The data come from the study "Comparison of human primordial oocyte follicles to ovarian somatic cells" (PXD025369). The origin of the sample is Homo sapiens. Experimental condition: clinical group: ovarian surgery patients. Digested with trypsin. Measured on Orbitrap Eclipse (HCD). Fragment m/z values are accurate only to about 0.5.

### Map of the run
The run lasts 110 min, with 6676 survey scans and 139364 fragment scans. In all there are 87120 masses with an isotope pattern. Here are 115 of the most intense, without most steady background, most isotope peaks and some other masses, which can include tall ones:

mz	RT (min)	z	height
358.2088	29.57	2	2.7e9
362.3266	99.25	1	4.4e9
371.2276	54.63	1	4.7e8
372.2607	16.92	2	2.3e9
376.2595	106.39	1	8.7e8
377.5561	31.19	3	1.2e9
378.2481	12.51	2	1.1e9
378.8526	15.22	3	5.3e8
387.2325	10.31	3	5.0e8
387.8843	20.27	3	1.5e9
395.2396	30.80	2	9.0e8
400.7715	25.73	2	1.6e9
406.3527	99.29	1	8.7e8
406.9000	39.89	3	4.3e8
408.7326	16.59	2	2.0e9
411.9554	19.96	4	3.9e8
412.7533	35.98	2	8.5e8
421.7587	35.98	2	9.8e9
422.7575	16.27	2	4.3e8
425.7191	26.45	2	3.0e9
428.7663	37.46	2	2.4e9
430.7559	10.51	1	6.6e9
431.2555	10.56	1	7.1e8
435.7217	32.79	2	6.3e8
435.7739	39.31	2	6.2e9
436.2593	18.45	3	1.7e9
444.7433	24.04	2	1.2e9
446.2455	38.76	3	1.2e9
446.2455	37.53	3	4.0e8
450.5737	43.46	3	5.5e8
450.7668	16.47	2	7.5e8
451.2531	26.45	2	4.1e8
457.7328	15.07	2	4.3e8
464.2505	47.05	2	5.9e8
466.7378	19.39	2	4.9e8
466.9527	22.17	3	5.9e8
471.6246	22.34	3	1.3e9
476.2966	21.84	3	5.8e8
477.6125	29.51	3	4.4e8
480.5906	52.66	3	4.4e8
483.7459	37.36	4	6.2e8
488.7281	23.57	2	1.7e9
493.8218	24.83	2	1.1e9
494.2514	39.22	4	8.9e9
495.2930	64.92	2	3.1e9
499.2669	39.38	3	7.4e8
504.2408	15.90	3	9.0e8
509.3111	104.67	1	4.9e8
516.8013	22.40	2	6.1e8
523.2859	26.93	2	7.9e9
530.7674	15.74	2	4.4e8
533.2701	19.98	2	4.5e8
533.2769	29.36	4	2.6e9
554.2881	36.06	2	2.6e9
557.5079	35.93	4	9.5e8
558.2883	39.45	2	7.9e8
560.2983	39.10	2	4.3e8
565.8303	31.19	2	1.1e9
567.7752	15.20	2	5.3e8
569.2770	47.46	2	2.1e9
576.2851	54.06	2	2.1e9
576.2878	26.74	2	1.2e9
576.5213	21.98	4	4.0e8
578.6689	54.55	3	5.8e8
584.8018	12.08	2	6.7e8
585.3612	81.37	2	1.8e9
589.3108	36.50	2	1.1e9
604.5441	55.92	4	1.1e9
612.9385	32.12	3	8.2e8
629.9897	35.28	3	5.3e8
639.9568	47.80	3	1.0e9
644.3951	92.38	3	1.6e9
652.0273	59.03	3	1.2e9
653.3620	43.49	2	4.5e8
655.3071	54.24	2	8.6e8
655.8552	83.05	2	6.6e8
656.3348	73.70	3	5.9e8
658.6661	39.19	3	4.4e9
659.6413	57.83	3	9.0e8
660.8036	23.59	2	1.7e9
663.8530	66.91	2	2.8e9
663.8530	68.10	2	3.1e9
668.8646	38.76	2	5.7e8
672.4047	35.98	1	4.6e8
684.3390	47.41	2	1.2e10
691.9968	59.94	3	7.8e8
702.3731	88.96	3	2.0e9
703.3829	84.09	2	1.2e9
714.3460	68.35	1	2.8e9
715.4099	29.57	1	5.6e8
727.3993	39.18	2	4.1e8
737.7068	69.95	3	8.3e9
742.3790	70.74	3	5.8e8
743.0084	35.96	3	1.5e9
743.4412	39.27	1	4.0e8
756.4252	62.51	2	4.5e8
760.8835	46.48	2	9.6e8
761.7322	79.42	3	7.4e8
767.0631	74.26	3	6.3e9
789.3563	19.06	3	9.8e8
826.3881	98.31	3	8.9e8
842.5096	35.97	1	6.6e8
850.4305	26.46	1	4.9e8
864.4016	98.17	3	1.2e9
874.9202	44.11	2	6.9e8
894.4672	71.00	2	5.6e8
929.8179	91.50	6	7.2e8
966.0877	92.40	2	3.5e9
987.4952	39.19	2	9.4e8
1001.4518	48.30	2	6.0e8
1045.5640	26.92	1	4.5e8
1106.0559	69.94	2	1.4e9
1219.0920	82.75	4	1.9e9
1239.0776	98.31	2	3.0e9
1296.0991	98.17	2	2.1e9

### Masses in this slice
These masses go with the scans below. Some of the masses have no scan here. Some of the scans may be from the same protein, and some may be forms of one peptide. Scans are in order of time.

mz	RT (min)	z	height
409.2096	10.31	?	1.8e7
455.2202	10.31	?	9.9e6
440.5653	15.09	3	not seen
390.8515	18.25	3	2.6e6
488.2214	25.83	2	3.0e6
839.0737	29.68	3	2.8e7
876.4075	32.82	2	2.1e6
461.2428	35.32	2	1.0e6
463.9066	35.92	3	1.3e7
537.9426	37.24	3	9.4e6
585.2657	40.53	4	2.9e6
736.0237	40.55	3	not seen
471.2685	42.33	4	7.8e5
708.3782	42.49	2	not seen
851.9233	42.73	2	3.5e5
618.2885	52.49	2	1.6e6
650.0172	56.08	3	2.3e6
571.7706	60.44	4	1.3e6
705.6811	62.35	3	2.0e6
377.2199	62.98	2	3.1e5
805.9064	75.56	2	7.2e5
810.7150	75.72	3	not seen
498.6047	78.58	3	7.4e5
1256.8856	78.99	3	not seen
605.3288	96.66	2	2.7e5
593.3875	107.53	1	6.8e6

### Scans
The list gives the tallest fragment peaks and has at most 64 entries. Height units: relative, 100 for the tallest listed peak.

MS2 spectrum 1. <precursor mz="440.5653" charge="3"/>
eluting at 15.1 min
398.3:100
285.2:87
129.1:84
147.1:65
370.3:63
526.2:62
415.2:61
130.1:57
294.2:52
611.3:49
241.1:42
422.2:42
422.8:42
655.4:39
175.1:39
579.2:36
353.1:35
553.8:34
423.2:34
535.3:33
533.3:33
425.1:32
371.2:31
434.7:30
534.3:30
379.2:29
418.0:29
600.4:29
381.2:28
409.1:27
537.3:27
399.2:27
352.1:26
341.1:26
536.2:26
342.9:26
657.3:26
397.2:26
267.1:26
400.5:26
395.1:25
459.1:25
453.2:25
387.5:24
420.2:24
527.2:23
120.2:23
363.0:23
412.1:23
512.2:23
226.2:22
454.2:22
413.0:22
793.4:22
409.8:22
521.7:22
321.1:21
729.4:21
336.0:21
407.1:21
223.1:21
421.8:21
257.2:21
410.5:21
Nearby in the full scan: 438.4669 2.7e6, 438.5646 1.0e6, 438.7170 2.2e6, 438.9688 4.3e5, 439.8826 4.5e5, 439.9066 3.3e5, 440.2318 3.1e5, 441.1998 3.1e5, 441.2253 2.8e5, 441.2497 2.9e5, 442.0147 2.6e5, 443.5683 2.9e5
Assignments:
398.3 → b3
285.2 → b2
129.1 → a1 or y1-H2O
147.1 → y1
370.3 → a3
526.2 → b4
294.2 → y2
655.4 → b5
535.3 → y4
381.2 → b3-NH3
399.2 → b3 isotope
397.2 → y6++
267.1 → b2-H2O
527.2 → b4 isotope
793.4 → y6
407.1 → y3
257.2 → a2
Rank 1: RQLQEEQLM(+15.99)K picked at isotope +1
Match probability: 0.99
Protein: Actin-binding LIM protein 1 (ABLIM1, O14639)

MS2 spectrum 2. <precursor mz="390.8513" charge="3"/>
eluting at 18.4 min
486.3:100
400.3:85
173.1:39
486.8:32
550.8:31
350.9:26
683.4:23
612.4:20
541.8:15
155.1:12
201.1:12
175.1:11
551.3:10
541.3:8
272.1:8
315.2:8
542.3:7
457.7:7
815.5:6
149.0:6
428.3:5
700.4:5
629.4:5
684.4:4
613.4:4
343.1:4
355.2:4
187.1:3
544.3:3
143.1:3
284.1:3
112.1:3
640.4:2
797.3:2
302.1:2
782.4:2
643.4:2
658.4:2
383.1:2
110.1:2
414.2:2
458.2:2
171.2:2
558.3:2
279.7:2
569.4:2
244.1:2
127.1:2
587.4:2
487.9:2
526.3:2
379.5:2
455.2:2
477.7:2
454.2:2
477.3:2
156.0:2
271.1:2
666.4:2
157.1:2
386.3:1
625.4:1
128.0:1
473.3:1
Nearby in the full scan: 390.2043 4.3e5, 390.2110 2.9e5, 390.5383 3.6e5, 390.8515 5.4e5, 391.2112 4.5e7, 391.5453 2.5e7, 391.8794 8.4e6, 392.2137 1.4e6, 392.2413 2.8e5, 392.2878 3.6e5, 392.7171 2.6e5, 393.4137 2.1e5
Assignments:
486.3 → y10++
400.3 → b4
350.9 → y7++
201.1 → b4++
541.3 → y11-H2O++ or b6-NH3
700.4 → y7
110.1 → H immonium
558.3 → b6
Rank 1: AKAEASSGDHPT
Match probability: 0.99
Protein: Peptidyl-prolyl cis-trans isomerase FKBP4 (FKBP4, Q02790)

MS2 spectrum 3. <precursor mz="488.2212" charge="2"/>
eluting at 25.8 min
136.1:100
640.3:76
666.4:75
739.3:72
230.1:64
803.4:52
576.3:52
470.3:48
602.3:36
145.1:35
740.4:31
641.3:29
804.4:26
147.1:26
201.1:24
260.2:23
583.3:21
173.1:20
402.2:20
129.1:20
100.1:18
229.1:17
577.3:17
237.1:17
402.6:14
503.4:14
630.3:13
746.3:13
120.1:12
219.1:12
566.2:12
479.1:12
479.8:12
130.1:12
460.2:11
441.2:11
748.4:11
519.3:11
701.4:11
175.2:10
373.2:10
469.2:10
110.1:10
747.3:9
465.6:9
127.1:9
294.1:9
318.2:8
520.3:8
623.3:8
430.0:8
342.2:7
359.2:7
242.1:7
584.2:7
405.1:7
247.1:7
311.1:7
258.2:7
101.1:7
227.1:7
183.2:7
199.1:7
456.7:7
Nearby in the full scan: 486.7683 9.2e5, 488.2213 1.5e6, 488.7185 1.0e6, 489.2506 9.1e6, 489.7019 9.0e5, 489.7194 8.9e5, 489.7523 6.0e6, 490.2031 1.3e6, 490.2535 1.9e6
Assignments:
136.1 → Y immonium
640.3 → y5
803.4 → y6
145.1 → a2
641.3 → y5 isotope
804.4 → y6 isotope
583.3 → y4
173.1 → b2
402.2 → y6++
120.1 → F immonium
175.2 → y1
469.2 → y3
318.2 → b3-H2O
623.3 → y5-NH3
584.2 → y4 isotope
Rank 1: ATYGNFM(+15.99)R
Match probability: 0.99
Protein: Laminin subunit alpha-2 (LAMA2, P24043)

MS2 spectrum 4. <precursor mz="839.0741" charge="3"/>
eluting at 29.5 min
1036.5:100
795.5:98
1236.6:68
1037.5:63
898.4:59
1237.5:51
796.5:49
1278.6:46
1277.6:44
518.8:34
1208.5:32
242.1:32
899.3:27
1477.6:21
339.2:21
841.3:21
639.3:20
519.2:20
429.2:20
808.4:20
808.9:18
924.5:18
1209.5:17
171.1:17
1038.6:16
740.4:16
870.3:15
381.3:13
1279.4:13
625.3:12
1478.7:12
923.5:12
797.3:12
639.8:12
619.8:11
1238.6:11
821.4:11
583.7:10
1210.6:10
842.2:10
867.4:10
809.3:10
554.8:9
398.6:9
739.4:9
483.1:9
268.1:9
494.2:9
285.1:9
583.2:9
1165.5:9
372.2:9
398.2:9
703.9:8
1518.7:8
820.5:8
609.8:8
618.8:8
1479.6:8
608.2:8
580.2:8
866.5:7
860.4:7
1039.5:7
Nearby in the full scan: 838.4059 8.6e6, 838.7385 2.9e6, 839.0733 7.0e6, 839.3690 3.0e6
Assignments: no assignments
Rank 1: none found

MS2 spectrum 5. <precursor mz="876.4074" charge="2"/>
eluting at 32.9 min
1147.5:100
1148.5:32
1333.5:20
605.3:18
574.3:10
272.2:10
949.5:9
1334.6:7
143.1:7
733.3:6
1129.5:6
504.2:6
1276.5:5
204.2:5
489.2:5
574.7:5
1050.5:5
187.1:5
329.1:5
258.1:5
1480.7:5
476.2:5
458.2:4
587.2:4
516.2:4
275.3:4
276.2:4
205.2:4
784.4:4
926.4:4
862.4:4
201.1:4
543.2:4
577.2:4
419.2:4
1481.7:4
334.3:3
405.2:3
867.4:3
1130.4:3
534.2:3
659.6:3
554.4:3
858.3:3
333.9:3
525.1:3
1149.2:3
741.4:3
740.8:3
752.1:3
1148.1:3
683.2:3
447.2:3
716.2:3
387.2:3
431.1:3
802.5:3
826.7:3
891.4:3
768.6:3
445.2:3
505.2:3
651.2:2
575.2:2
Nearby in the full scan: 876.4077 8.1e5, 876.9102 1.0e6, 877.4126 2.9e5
Assignments:
1147.5 → y12
1333.5 → y14
605.3 → y7 or b6
574.3 → y12++
272.2 → b3
949.5 → y10
1334.6 → y14 isotope
143.1 → b2
733.3 → y8
504.2 → y6
1276.5 → y13
204.2 → y2
1050.5 → y11
187.1 → y2-NH3
329.1 → y4-NH3
258.1 → y3-NH3
1480.7 → y15
476.2 → b5
458.2 → b5-H2O
275.3 → y3
862.4 → y9
577.2 → a6
419.2 → b4
1481.7 → y15 isotope
867.4 → parent-H2O++
740.8 → y15++
447.2 → y5
505.2 → y6 isotope
Rank 1: AAEFGEPTSEQTGTAAGK
Match probability: 0.99
Protein: Supervillin (SVIL, O95425)

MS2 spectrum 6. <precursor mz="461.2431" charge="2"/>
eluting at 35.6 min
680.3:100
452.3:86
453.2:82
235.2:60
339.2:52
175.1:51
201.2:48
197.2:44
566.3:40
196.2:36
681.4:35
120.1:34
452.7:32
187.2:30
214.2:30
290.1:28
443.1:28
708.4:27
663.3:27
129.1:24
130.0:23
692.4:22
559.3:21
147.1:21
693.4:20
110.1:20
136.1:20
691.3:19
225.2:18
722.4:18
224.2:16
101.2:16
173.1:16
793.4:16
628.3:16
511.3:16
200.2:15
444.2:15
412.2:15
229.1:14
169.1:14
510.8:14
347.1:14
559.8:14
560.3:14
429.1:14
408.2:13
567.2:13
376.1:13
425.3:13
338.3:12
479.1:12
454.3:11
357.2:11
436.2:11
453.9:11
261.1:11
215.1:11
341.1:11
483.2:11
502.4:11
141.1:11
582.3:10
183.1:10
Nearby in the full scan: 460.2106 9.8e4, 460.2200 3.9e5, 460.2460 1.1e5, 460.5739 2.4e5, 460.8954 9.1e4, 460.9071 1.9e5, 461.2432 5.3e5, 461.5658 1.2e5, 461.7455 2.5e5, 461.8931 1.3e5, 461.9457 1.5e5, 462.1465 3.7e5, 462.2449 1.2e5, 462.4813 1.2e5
Assignments:
680.3 → y5
452.3 → parent-H2O++
339.2 → b3-NH3
175.1 → y1
566.3 → y4
681.4 → y5 isotope
214.2 → a2
290.1 → y2
663.3 → y5-NH3
136.1 → Y immonium
225.2 → b2-NH3
224.2 → b2-H2O
101.2 → a1
793.4 → y6
567.2 → y4 isotope
338.3 → b3-H2O
436.2 → y3-NH3
Rank 1: QLNLYDR
Match probability: 0.50
Runners-up: QINIYDR (0.50)
The sequence fits with Ile and with Leu.
Protein: Succinate dehydrogenase assembly factor 2, mitochondrial (SDHAF2, Q9NX18) (or a close relative)

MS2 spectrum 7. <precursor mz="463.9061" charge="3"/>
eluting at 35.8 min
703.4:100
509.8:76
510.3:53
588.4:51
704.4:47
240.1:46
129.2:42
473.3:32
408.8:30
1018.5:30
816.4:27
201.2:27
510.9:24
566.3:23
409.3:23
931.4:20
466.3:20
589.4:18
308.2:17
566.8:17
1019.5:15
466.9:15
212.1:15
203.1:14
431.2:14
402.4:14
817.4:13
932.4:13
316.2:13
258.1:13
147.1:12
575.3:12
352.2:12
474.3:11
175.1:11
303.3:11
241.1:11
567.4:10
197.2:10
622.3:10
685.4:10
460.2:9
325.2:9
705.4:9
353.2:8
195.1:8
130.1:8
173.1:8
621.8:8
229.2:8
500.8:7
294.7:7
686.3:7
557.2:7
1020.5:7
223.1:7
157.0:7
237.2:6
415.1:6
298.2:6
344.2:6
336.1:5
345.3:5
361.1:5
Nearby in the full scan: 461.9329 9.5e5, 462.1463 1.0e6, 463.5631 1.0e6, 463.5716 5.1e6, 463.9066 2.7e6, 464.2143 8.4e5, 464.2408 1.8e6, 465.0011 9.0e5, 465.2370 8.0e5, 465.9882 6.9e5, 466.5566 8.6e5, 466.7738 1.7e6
Assignments:
509.8 → y9++
240.1 → b2-H2O
129.2 → y1-H2O
409.3 → b7++
308.2 → b5++
566.8 → y10++
466.9 → b8++
258.1 → b2
147.1 → y1
622.3 → b11++ or y11-H2O++
229.2 → y2-NH3
Rank 1: QEDKNAMDVIVK
Match probability: 0.90
Runners-up: EQISDIDDAVRK picked at isotope +1 (0.05)
More than one sequence is compatible with the scan.
Protein: Deoxyribonuclease gamma (DNASE1L3, Q13609)

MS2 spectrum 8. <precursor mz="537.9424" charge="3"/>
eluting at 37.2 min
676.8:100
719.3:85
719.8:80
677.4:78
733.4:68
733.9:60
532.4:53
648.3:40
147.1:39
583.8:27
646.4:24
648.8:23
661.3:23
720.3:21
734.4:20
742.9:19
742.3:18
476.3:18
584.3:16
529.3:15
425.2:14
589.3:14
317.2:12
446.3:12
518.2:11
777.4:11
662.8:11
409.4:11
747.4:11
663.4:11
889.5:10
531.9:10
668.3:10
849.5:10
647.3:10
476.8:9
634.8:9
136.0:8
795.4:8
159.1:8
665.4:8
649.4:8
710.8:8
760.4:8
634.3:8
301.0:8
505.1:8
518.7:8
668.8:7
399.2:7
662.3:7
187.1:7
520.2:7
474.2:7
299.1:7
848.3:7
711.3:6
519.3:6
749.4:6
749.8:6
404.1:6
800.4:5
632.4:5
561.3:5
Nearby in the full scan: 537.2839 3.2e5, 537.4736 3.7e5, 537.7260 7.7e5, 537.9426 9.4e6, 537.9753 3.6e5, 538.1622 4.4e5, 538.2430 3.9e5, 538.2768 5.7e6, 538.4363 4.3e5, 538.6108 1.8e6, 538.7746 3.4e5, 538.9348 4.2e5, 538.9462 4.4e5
Assignments:
676.8 → b11++
733.4 → b12++
648.3 → b10++
147.1 → y1
583.8 → b9++
661.3 → b5
476.3 → y8++
529.3 → b4-NH3
317.2 → y3
446.3 → y4
409.4 → b6++
136.0 → Y immonium
795.4 → y7
159.1 → y3++
399.2 → b3
662.3 → b5 isotope
632.4 → y6
Rank 1: REIFDRYGEEGLK
Match probability: 0.99
Protein: DnaJ homolog subfamily B member 1 (DNAJB1, P25685)

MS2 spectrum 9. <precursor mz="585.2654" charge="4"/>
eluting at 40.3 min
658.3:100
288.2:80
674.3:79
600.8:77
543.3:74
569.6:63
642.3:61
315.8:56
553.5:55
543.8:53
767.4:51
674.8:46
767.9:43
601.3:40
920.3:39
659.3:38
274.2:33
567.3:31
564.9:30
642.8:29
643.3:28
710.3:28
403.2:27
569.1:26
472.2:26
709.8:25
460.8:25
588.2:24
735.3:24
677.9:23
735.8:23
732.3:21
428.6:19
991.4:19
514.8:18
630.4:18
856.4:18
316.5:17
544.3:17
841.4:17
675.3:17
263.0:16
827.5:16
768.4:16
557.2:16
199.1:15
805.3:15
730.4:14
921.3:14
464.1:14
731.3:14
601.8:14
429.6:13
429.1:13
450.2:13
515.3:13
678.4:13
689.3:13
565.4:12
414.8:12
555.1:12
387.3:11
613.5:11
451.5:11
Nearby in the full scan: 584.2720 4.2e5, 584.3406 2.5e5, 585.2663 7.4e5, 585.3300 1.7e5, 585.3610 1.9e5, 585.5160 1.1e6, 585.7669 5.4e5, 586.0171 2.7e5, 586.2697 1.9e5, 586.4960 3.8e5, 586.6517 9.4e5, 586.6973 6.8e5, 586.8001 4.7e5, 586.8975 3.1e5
Assignments:
658.3 → b6
288.2 → y2
674.3 → y12++
600.8 → y11++
543.3 → y10++
569.6 → b10++
315.8 → y5++
767.4 → y14++
920.3 → b8
659.3 → b6 isotope
710.3 → y13++
403.2 → b7++
472.2 → b4
460.8 → b8++
991.4 → b9
630.4 → y5
805.3 → b7
921.3 → b8 isotope
450.2 → y12+++
Rank 1: RDAEDAM(+15.99)DAM(+15.99)DGAVLDGRELR
Match probability: 0.99
Protein: Serine/arginine-rich splicing factor 2 (SRSF2, Q01130)

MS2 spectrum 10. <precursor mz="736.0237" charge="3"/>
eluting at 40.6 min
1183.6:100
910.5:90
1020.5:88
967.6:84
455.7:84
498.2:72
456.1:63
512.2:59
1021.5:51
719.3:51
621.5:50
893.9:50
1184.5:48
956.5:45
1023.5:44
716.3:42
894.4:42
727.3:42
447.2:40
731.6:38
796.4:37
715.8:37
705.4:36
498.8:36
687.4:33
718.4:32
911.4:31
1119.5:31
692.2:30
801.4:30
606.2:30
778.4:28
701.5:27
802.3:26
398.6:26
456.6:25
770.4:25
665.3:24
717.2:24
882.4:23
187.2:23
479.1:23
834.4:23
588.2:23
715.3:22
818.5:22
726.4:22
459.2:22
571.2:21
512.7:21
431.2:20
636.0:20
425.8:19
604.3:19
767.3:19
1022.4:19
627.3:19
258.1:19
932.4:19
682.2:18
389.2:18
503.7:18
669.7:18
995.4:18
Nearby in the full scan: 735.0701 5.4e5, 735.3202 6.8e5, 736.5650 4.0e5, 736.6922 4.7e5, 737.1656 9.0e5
Assignments:
1183.6 → y10
910.5 → b9
1020.5 → y9
455.7 → b9++
512.2 → b10++
1021.5 → y9 isotope
1184.5 → y10 isotope
1023.5 → b10
796.4 → b8
705.4 → y6
911.4 → b9 isotope
778.4 → b8-H2O
398.6 → b8++
665.3 → b7-NH3
882.4 → a9
834.4 → y7
459.2 → y4
682.2 → b7
503.7 → b10-NH3++ or b10-H2O++
Rank 1: PQREGGGNNLYGEEM(+15.99)VQALK
Match probability: 0.90
Protein: Glutathione synthetase (GSS, P48637)

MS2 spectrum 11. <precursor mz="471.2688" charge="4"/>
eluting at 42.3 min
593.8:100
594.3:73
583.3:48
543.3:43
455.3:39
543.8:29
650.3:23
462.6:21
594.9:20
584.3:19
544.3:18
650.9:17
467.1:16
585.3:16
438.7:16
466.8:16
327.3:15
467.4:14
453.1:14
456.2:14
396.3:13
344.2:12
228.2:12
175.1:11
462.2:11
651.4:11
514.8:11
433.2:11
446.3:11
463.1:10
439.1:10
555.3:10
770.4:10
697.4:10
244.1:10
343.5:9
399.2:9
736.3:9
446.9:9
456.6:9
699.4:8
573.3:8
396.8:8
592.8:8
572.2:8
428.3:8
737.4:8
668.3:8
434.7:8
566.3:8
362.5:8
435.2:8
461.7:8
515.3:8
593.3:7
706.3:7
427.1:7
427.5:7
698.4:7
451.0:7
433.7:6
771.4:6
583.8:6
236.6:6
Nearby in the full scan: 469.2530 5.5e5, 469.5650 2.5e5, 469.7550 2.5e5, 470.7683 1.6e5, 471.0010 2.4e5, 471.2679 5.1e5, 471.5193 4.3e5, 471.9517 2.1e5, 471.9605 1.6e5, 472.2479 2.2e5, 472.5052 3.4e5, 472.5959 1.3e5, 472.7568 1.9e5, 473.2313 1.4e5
Assignments:
593.8 → y11++
583.3 → b5
543.3 → y10++
455.3 → b4
650.3 → y12++
327.3 → b3
456.2 → b4 isotope
228.2 → b4++
175.1 → y1
514.8 → y9++
446.3 → y8++
566.3 → b5-NH3
Rank 1: RGLQQITGHGGLRGYLR
Match probability: 0.99
Protein: NADH dehydrogenase [ubiquinone] 1 alpha subcomplex subunit 12 (NDUFA12, Q9UI09)

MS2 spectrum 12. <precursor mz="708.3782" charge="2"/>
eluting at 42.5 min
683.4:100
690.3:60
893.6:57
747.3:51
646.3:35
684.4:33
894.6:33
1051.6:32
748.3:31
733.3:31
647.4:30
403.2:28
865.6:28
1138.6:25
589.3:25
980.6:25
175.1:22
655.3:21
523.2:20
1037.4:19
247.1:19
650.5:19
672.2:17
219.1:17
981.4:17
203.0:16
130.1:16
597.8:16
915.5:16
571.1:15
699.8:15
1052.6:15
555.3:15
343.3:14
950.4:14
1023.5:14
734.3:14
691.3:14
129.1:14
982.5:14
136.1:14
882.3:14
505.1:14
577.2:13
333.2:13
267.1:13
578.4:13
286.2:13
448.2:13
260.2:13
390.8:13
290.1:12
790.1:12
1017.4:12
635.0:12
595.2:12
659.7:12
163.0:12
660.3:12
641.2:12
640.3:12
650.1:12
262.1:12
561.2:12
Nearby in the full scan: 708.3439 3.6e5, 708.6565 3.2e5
Assignments:
683.4 → b6
893.6 → b8
684.4 → b6 isotope
894.6 → b8 isotope
1051.6 → b10
733.3 → y8
1138.6 → b11
980.6 → b9
523.2 → y6
981.4 → b9 isotope
1052.6 → b10 isotope
555.3 → b5
734.3 → y8 isotope
129.1 → a1
505.1 → y6-H2O
163.0 → y2
Rank 1: RLIATQPISASDSG
Match probability: 0.99
Protein: Nuclear factor interleukin-3-regulated protein (NFIL3, Q16649)

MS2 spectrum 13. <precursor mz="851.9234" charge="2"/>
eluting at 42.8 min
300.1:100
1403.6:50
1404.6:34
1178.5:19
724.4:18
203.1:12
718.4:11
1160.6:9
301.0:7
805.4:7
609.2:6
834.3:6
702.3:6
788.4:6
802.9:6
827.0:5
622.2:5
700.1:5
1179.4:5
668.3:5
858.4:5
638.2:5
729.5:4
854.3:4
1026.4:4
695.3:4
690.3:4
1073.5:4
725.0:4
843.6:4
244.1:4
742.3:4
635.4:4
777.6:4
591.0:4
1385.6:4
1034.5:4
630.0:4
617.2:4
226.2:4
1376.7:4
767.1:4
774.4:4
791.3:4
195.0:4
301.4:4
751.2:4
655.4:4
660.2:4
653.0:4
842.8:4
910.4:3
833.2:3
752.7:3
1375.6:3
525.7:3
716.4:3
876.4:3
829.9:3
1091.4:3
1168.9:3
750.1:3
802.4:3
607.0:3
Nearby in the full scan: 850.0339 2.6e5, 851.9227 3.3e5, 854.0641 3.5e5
Assignments:
300.1 → y3
1403.6 → b15
1404.6 → b15 isotope
1178.5 → b13
203.1 → y2
718.4 → b7
1160.6 → b13-H2O
805.4 → b8
1179.4 → b13 isotope
858.4 → b9-H2O
690.3 → a7
1073.5 → b12-H2O
1385.6 → b15-H2O
1034.5 → b11
876.4 → b9
1091.4 → b12
Rank 1: LGHPEALSAGTGSPQPPS
Match probability: 0.99
Protein: Zyxin (ZYX, Q15942)

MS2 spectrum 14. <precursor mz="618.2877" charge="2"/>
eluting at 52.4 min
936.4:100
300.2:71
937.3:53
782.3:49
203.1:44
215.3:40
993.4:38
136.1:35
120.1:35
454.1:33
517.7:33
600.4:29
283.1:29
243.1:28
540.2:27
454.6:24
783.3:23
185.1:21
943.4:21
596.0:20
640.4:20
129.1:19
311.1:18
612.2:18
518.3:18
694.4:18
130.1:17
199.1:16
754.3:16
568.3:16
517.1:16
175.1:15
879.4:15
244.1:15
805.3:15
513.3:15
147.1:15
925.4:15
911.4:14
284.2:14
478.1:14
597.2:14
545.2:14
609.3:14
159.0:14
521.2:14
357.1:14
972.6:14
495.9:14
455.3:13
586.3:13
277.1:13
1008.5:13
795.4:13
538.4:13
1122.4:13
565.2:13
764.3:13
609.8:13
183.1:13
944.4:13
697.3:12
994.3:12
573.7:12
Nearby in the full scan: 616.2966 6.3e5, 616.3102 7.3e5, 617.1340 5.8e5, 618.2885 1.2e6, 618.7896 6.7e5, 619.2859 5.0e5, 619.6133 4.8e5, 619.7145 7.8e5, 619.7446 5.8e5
Assignments:
936.4 → b8
300.2 → y3
937.3 → b8 isotope
782.3 → b6
203.1 → y2
215.3 → a2
993.4 → y9
454.1 → y5
517.7 → b9++
243.1 → b2
783.3 → b6 isotope
185.1 → y2-H2O
640.4 → y6
879.4 → b7
609.3 → parent-H2O++
159.0 → W immonium
357.1 → y4
1122.4 → y10
764.3 → b6-H2O
994.3 → y9 isotope
Rank 1: IETDHWPGPPS
Match probability: 0.99
Protein: Actin-binding LIM protein 1 (ABLIM1, O14639)

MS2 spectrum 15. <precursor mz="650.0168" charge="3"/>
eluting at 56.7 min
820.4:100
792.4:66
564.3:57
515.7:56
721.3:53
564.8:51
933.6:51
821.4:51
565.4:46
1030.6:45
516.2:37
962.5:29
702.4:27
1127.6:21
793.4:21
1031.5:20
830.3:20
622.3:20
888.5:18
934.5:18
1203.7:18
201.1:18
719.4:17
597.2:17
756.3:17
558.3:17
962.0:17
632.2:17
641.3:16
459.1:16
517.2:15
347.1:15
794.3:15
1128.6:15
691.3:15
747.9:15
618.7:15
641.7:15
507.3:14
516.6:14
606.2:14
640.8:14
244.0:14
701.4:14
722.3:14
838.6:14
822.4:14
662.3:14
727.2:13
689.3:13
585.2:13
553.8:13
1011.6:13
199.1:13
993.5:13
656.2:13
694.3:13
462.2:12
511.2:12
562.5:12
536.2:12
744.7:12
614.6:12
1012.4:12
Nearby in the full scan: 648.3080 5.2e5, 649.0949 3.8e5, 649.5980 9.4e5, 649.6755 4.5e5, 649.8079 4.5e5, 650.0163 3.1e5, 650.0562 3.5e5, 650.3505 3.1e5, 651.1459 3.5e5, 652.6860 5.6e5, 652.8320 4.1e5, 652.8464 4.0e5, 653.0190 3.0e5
Assignments:
820.4 → b8
792.4 → a8
564.3 → y11++
515.7 → y10++
721.3 → b7
933.6 → y9
821.4 → b8 isotope
1030.6 → y10
1127.6 → y11
1031.5 → y10 isotope
934.5 → y9 isotope
719.4 → y7-H2O
558.3 → b6
641.3 → b13++
1128.6 → y11 isotope
722.3 → b7 isotope
Rank 1: ARVSSGYVPPPVATPFSSK picked at isotope +1
Match probability: 0.90
Protein: Zyxin (ZYX, Q15942)

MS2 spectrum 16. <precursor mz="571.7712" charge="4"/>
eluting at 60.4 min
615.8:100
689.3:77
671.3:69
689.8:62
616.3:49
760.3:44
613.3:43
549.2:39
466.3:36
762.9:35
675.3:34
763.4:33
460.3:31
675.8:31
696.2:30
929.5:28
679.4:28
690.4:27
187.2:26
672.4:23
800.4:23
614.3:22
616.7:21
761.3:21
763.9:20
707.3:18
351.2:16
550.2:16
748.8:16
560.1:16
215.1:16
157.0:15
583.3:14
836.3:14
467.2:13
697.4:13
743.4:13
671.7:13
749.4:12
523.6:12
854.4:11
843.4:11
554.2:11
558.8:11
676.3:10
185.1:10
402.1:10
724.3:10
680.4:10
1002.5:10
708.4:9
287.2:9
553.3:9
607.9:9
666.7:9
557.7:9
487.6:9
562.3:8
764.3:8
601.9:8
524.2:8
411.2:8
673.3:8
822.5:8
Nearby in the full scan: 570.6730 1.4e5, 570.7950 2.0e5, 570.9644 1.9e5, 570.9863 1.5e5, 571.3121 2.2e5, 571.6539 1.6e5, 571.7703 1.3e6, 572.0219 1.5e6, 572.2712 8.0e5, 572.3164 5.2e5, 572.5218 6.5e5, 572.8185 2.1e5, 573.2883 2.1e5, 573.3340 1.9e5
Assignments:
615.8 → b11++
689.3 → b12++
671.3 → b6
760.3 → y6
613.3 → y5
466.3 → y4
762.9 → b13++
460.3 → b12+++
614.3 → y5 isotope
761.3 → y6 isotope
351.2 → y3
157.0 → a2
836.3 → b14++
467.2 → y4 isotope
558.8 → b10++
185.1 → b2
1002.5 → b9
411.2 → b11+++
Rank 1: ALSQRDPPHNNFFFFDGM(+15.99)K
Match probability: 0.99
Protein: SUMO-activating enzyme subunit 1 (SAE1, Q9UBE0)

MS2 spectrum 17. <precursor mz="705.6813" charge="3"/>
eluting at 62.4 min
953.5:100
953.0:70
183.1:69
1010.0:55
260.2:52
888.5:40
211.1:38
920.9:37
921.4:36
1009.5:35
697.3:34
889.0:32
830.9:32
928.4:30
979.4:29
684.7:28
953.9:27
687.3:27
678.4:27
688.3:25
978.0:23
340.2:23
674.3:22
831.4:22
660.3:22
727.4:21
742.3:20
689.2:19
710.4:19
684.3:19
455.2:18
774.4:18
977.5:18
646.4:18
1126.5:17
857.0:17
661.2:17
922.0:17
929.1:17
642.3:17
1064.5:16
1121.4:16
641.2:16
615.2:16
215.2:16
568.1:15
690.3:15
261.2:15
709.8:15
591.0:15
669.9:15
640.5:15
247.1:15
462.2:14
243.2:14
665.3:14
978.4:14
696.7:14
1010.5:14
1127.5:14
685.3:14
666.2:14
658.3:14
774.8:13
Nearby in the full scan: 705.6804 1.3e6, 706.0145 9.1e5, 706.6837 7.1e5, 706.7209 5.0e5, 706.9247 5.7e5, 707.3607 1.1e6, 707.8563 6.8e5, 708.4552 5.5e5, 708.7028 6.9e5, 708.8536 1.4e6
Assignments:
953.0 → y16++
183.1 → a2
1010.0 → y17++
260.2 → y2
888.5 → y15++
211.1 → b2
697.3 → b6
830.9 → y14++
928.4 → b16++
979.4 → y8
687.3 → y6-NH3
340.2 → b3
674.3 → y11++
455.2 → b4
774.4 → y13++
642.3 → b11++
709.8 → y12++
462.2 → y4
243.2 → y2-NH3
Rank 1: PLEDIEARPDM(+15.99)QLESDLK
Match probability: 0.98
Protein: Supervillin (SVIL, O95425)

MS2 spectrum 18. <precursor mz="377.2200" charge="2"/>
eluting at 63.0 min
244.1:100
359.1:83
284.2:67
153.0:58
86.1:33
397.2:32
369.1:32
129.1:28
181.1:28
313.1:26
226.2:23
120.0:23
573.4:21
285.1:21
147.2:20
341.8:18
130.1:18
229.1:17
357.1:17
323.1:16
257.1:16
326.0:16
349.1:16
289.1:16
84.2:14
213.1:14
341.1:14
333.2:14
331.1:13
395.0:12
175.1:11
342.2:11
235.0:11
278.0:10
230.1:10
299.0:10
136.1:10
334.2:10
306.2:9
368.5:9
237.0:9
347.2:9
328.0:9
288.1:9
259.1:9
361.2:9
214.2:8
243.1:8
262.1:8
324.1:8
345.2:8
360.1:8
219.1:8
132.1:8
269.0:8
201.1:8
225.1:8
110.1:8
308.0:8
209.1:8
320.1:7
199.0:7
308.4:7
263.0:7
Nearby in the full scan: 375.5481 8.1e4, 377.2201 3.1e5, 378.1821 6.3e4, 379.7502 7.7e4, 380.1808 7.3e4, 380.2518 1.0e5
Assignments:
244.1 → y2
86.1 → L/I immonium
369.1 → parent-NH3++
129.1 → y1-H2O
226.2 → y2-H2O
147.2 → y1
229.1 → b2
341.1 → y3
368.5 → parent-H2O++
201.1 → a2
Rank 1: MPLAPPK
Match probability: 0.95
Protein: Isoform 12 of Titin (TTN, Q8WZ42-12)

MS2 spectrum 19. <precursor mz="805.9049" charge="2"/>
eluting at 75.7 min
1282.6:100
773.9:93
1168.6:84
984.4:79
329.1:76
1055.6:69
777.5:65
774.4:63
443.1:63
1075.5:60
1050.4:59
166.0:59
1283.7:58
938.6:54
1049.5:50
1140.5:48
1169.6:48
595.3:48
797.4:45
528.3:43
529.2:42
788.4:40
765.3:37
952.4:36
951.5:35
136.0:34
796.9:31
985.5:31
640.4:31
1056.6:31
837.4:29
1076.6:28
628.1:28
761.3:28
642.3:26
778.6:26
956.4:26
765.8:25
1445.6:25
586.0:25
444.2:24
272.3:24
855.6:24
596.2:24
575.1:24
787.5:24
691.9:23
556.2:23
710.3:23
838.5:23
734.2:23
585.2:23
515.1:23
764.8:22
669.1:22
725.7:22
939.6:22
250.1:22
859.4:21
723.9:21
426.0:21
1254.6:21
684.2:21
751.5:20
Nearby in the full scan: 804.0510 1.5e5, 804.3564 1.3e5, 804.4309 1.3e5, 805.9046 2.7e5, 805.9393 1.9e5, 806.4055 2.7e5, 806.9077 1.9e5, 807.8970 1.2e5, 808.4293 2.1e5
Assignments:
1282.6 → b11
1168.6 → b10
984.4 → b8
329.1 → y2
1055.6 → b9
443.1 → y3
166.0 → y1
1283.7 → b11 isotope
1169.6 → b10 isotope
528.3 → b9++
136.0 → Y immonium
796.9 → parent-H2O++
985.5 → b8 isotope
1056.6 → b9 isotope
837.4 → b7-H2O
1445.6 → b12 or y12-H2O
444.2 → y3 isotope
855.6 → b7
556.2 → y4
515.1 → b4
426.0 → y3-NH3
1254.6 → a11
Rank 1: FPNRLNLEAINYM(+15.99)
Match probability: 0.99
Protein: Galectin-1 (LGALS1, P09382)

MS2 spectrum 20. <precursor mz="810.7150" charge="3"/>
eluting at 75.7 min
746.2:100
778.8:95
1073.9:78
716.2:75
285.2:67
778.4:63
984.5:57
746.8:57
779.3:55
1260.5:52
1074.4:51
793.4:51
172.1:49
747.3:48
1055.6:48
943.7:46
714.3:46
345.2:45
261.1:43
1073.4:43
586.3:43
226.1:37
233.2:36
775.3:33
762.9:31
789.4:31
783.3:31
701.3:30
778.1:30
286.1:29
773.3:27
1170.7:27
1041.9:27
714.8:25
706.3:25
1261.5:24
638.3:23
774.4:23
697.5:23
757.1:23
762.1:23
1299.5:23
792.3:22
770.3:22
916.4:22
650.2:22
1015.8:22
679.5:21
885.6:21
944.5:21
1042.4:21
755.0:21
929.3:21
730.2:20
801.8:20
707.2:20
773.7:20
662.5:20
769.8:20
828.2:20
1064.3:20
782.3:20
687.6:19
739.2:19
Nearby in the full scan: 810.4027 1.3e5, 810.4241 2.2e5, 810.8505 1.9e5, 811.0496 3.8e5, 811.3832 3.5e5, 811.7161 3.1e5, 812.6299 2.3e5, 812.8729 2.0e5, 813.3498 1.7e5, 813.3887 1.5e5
Assignments:
1073.9 → y19++
716.2 → y19+++
285.2 → b3
1260.5 → y12
172.1 → b2
943.7 → y17++
345.2 → y3
1170.7 → b10
706.3 → y6
1261.5 → y12 isotope
944.5 → y8
687.6 → y13++
Rank 1: NGLPYFSYDLGSGDTHTM(+15.99)IPTK
Match probability: 0.90
Protein: Laminin subunit alpha-2 (LAMA2, P24043)

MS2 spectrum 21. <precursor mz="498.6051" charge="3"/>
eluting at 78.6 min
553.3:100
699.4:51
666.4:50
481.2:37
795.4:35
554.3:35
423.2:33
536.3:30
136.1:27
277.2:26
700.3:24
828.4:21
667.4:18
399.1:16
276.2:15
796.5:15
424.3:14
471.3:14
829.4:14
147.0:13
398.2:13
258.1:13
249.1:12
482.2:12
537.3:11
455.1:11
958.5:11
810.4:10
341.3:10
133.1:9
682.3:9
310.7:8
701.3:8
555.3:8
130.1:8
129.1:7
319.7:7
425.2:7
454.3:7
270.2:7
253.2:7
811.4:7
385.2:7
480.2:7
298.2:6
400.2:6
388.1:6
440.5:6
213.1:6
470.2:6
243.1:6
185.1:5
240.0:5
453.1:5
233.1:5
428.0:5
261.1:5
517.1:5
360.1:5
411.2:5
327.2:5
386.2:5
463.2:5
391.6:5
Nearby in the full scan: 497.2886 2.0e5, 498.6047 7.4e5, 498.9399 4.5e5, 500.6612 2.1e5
Assignments:
553.3 → b5
699.4 → y5
666.4 → b6
795.4 → b7
554.3 → b5 isotope
423.2 → y3
536.3 → y4
136.1 → Y immonium
277.2 → b5++
700.3 → y5 isotope
828.4 → y6
667.4 → b6 isotope
276.2 → y2
796.5 → b7 isotope
829.4 → y6 isotope
147.0 → y1
398.2 → b7++
258.1 → y2-H2O
537.3 → y4 isotope
958.5 → b8
810.4 → y6-H2O
341.3 → b3
130.1 → y1-NH3
129.1 → y1-H2O
270.2 → b2
253.2 → b2-NH3
Rank 1: LRAPDLEYLFEK
Match probability: 0.99
Protein: Succinate dehydrogenase assembly factor 2, mitochondrial (SDHAF2, Q9NX18)

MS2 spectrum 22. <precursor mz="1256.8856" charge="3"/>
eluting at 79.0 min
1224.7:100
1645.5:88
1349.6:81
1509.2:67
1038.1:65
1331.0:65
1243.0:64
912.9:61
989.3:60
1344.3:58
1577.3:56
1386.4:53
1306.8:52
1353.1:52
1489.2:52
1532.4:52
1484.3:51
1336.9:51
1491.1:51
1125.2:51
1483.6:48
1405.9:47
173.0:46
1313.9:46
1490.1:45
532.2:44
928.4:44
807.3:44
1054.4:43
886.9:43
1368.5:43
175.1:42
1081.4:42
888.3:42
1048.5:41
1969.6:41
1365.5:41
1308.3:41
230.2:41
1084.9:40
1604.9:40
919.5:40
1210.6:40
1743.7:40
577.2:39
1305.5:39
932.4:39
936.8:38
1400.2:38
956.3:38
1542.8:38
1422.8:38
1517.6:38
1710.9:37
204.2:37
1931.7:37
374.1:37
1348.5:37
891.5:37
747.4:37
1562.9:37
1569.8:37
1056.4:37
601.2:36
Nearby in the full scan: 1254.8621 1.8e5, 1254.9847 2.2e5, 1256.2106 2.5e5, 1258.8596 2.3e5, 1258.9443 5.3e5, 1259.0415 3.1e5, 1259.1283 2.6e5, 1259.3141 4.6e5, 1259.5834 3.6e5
Assignments: no assignments
Rank 1: no reliable match

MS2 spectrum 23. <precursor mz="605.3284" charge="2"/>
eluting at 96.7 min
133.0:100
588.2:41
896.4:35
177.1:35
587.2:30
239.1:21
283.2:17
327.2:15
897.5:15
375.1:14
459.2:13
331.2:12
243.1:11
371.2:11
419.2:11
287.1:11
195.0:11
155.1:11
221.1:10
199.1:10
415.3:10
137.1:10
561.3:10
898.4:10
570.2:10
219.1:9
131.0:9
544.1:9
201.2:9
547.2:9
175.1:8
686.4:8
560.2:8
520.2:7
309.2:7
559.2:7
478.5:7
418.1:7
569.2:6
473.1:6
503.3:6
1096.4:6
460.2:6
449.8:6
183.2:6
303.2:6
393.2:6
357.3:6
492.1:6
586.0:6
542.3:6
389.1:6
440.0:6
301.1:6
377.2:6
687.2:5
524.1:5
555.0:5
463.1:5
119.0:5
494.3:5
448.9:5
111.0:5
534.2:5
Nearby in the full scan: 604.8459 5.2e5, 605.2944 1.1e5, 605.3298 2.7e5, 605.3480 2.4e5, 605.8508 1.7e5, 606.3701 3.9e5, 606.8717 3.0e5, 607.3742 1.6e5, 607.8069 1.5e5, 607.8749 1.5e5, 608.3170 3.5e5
Assignments: no assignments
Rank 1: unidentified

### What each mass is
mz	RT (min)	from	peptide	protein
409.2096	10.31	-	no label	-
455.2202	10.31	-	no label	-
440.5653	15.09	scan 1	RQLQEEQLM(+15.99)K picked at isotope +1	ABLIM1
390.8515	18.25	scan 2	AKAEASSGDHPT	FKBP4
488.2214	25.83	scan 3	ATYGNFM(+15.99)R	LAMA2
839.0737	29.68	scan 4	no label	-
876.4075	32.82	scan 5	AAEFGEPTSEQTGTAAGK	SVIL
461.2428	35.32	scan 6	QLNLYDR (I or L uncertain)	SDHAF2 (or a close relative)
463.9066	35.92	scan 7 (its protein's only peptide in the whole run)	QEDKNAMDVIVK	DNASE1L3 (rests on one peptide)
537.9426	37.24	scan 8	REIFDRYGEEGLK	DNAJB1
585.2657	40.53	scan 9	RDAEDAM(+15.99)DAM(+15.99)DGAVLDGRELR	SRSF2
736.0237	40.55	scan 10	PQREGGGNNLYGEEM(+15.99)VQALK	GSS
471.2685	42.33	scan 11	RGLQQITGHGGLRGYLR	NDUFA12
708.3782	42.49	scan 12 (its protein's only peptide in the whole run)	RLIATQPISASDSG	NFIL3 (rests on one peptide)
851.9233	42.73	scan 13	LGHPEALSAGTGSPQPPS	ZYX
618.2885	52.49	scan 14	IETDHWPGPPS	ABLIM1
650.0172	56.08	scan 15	ARVSSGYVPPPVATPFSSK picked at isotope +1	ZYX
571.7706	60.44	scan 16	ALSQRDPPHNNFFFFDGM(+15.99)K	SAE1
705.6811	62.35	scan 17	PLEDIEARPDM(+15.99)QLESDLK	SVIL
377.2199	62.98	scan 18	MPLAPPK	TTN
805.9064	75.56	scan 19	FPNRLNLEAINYM(+15.99)	LGALS1
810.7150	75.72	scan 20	NGLPYFSYDLGSGDTHTM(+15.99)IPTK	LAMA2
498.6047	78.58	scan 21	LRAPDLEYLFEK	SDHAF2
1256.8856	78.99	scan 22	no label	-
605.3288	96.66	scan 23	no label	-
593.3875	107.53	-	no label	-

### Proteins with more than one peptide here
- Scans 1 and 14: 2 peptides of Actin-binding LIM protein 1 (ABLIM1, O14639). These scans cover residues 564-574 and 600-609 of its 778 residues.
- Scans 3 and 20: 2 peptides of Laminin subunit alpha-2 (LAMA2, P24043). These scans cover residues 1343-1350 and 2820-2841 of its 3122 residues.
- Scans 5 and 17: 2 peptides of Supervillin (SVIL, O95425). These scans cover residues 1055-1072 and 1249-1266 of its 2214 residues.
- Scans 6 and 21: 2 peptides of Succinate dehydrogenase assembly factor 2, mitochondrial (SDHAF2, Q9NX18). These scans cover residues 101-107 and 153-164 of its 166 residues. 1 of the peptides could also come from a close relative.
- Scans 13 and 15: 2 peptides of Zyxin (ZYX, Q15942). These scans cover residues 166-184 and 296-313 of its 572 residues.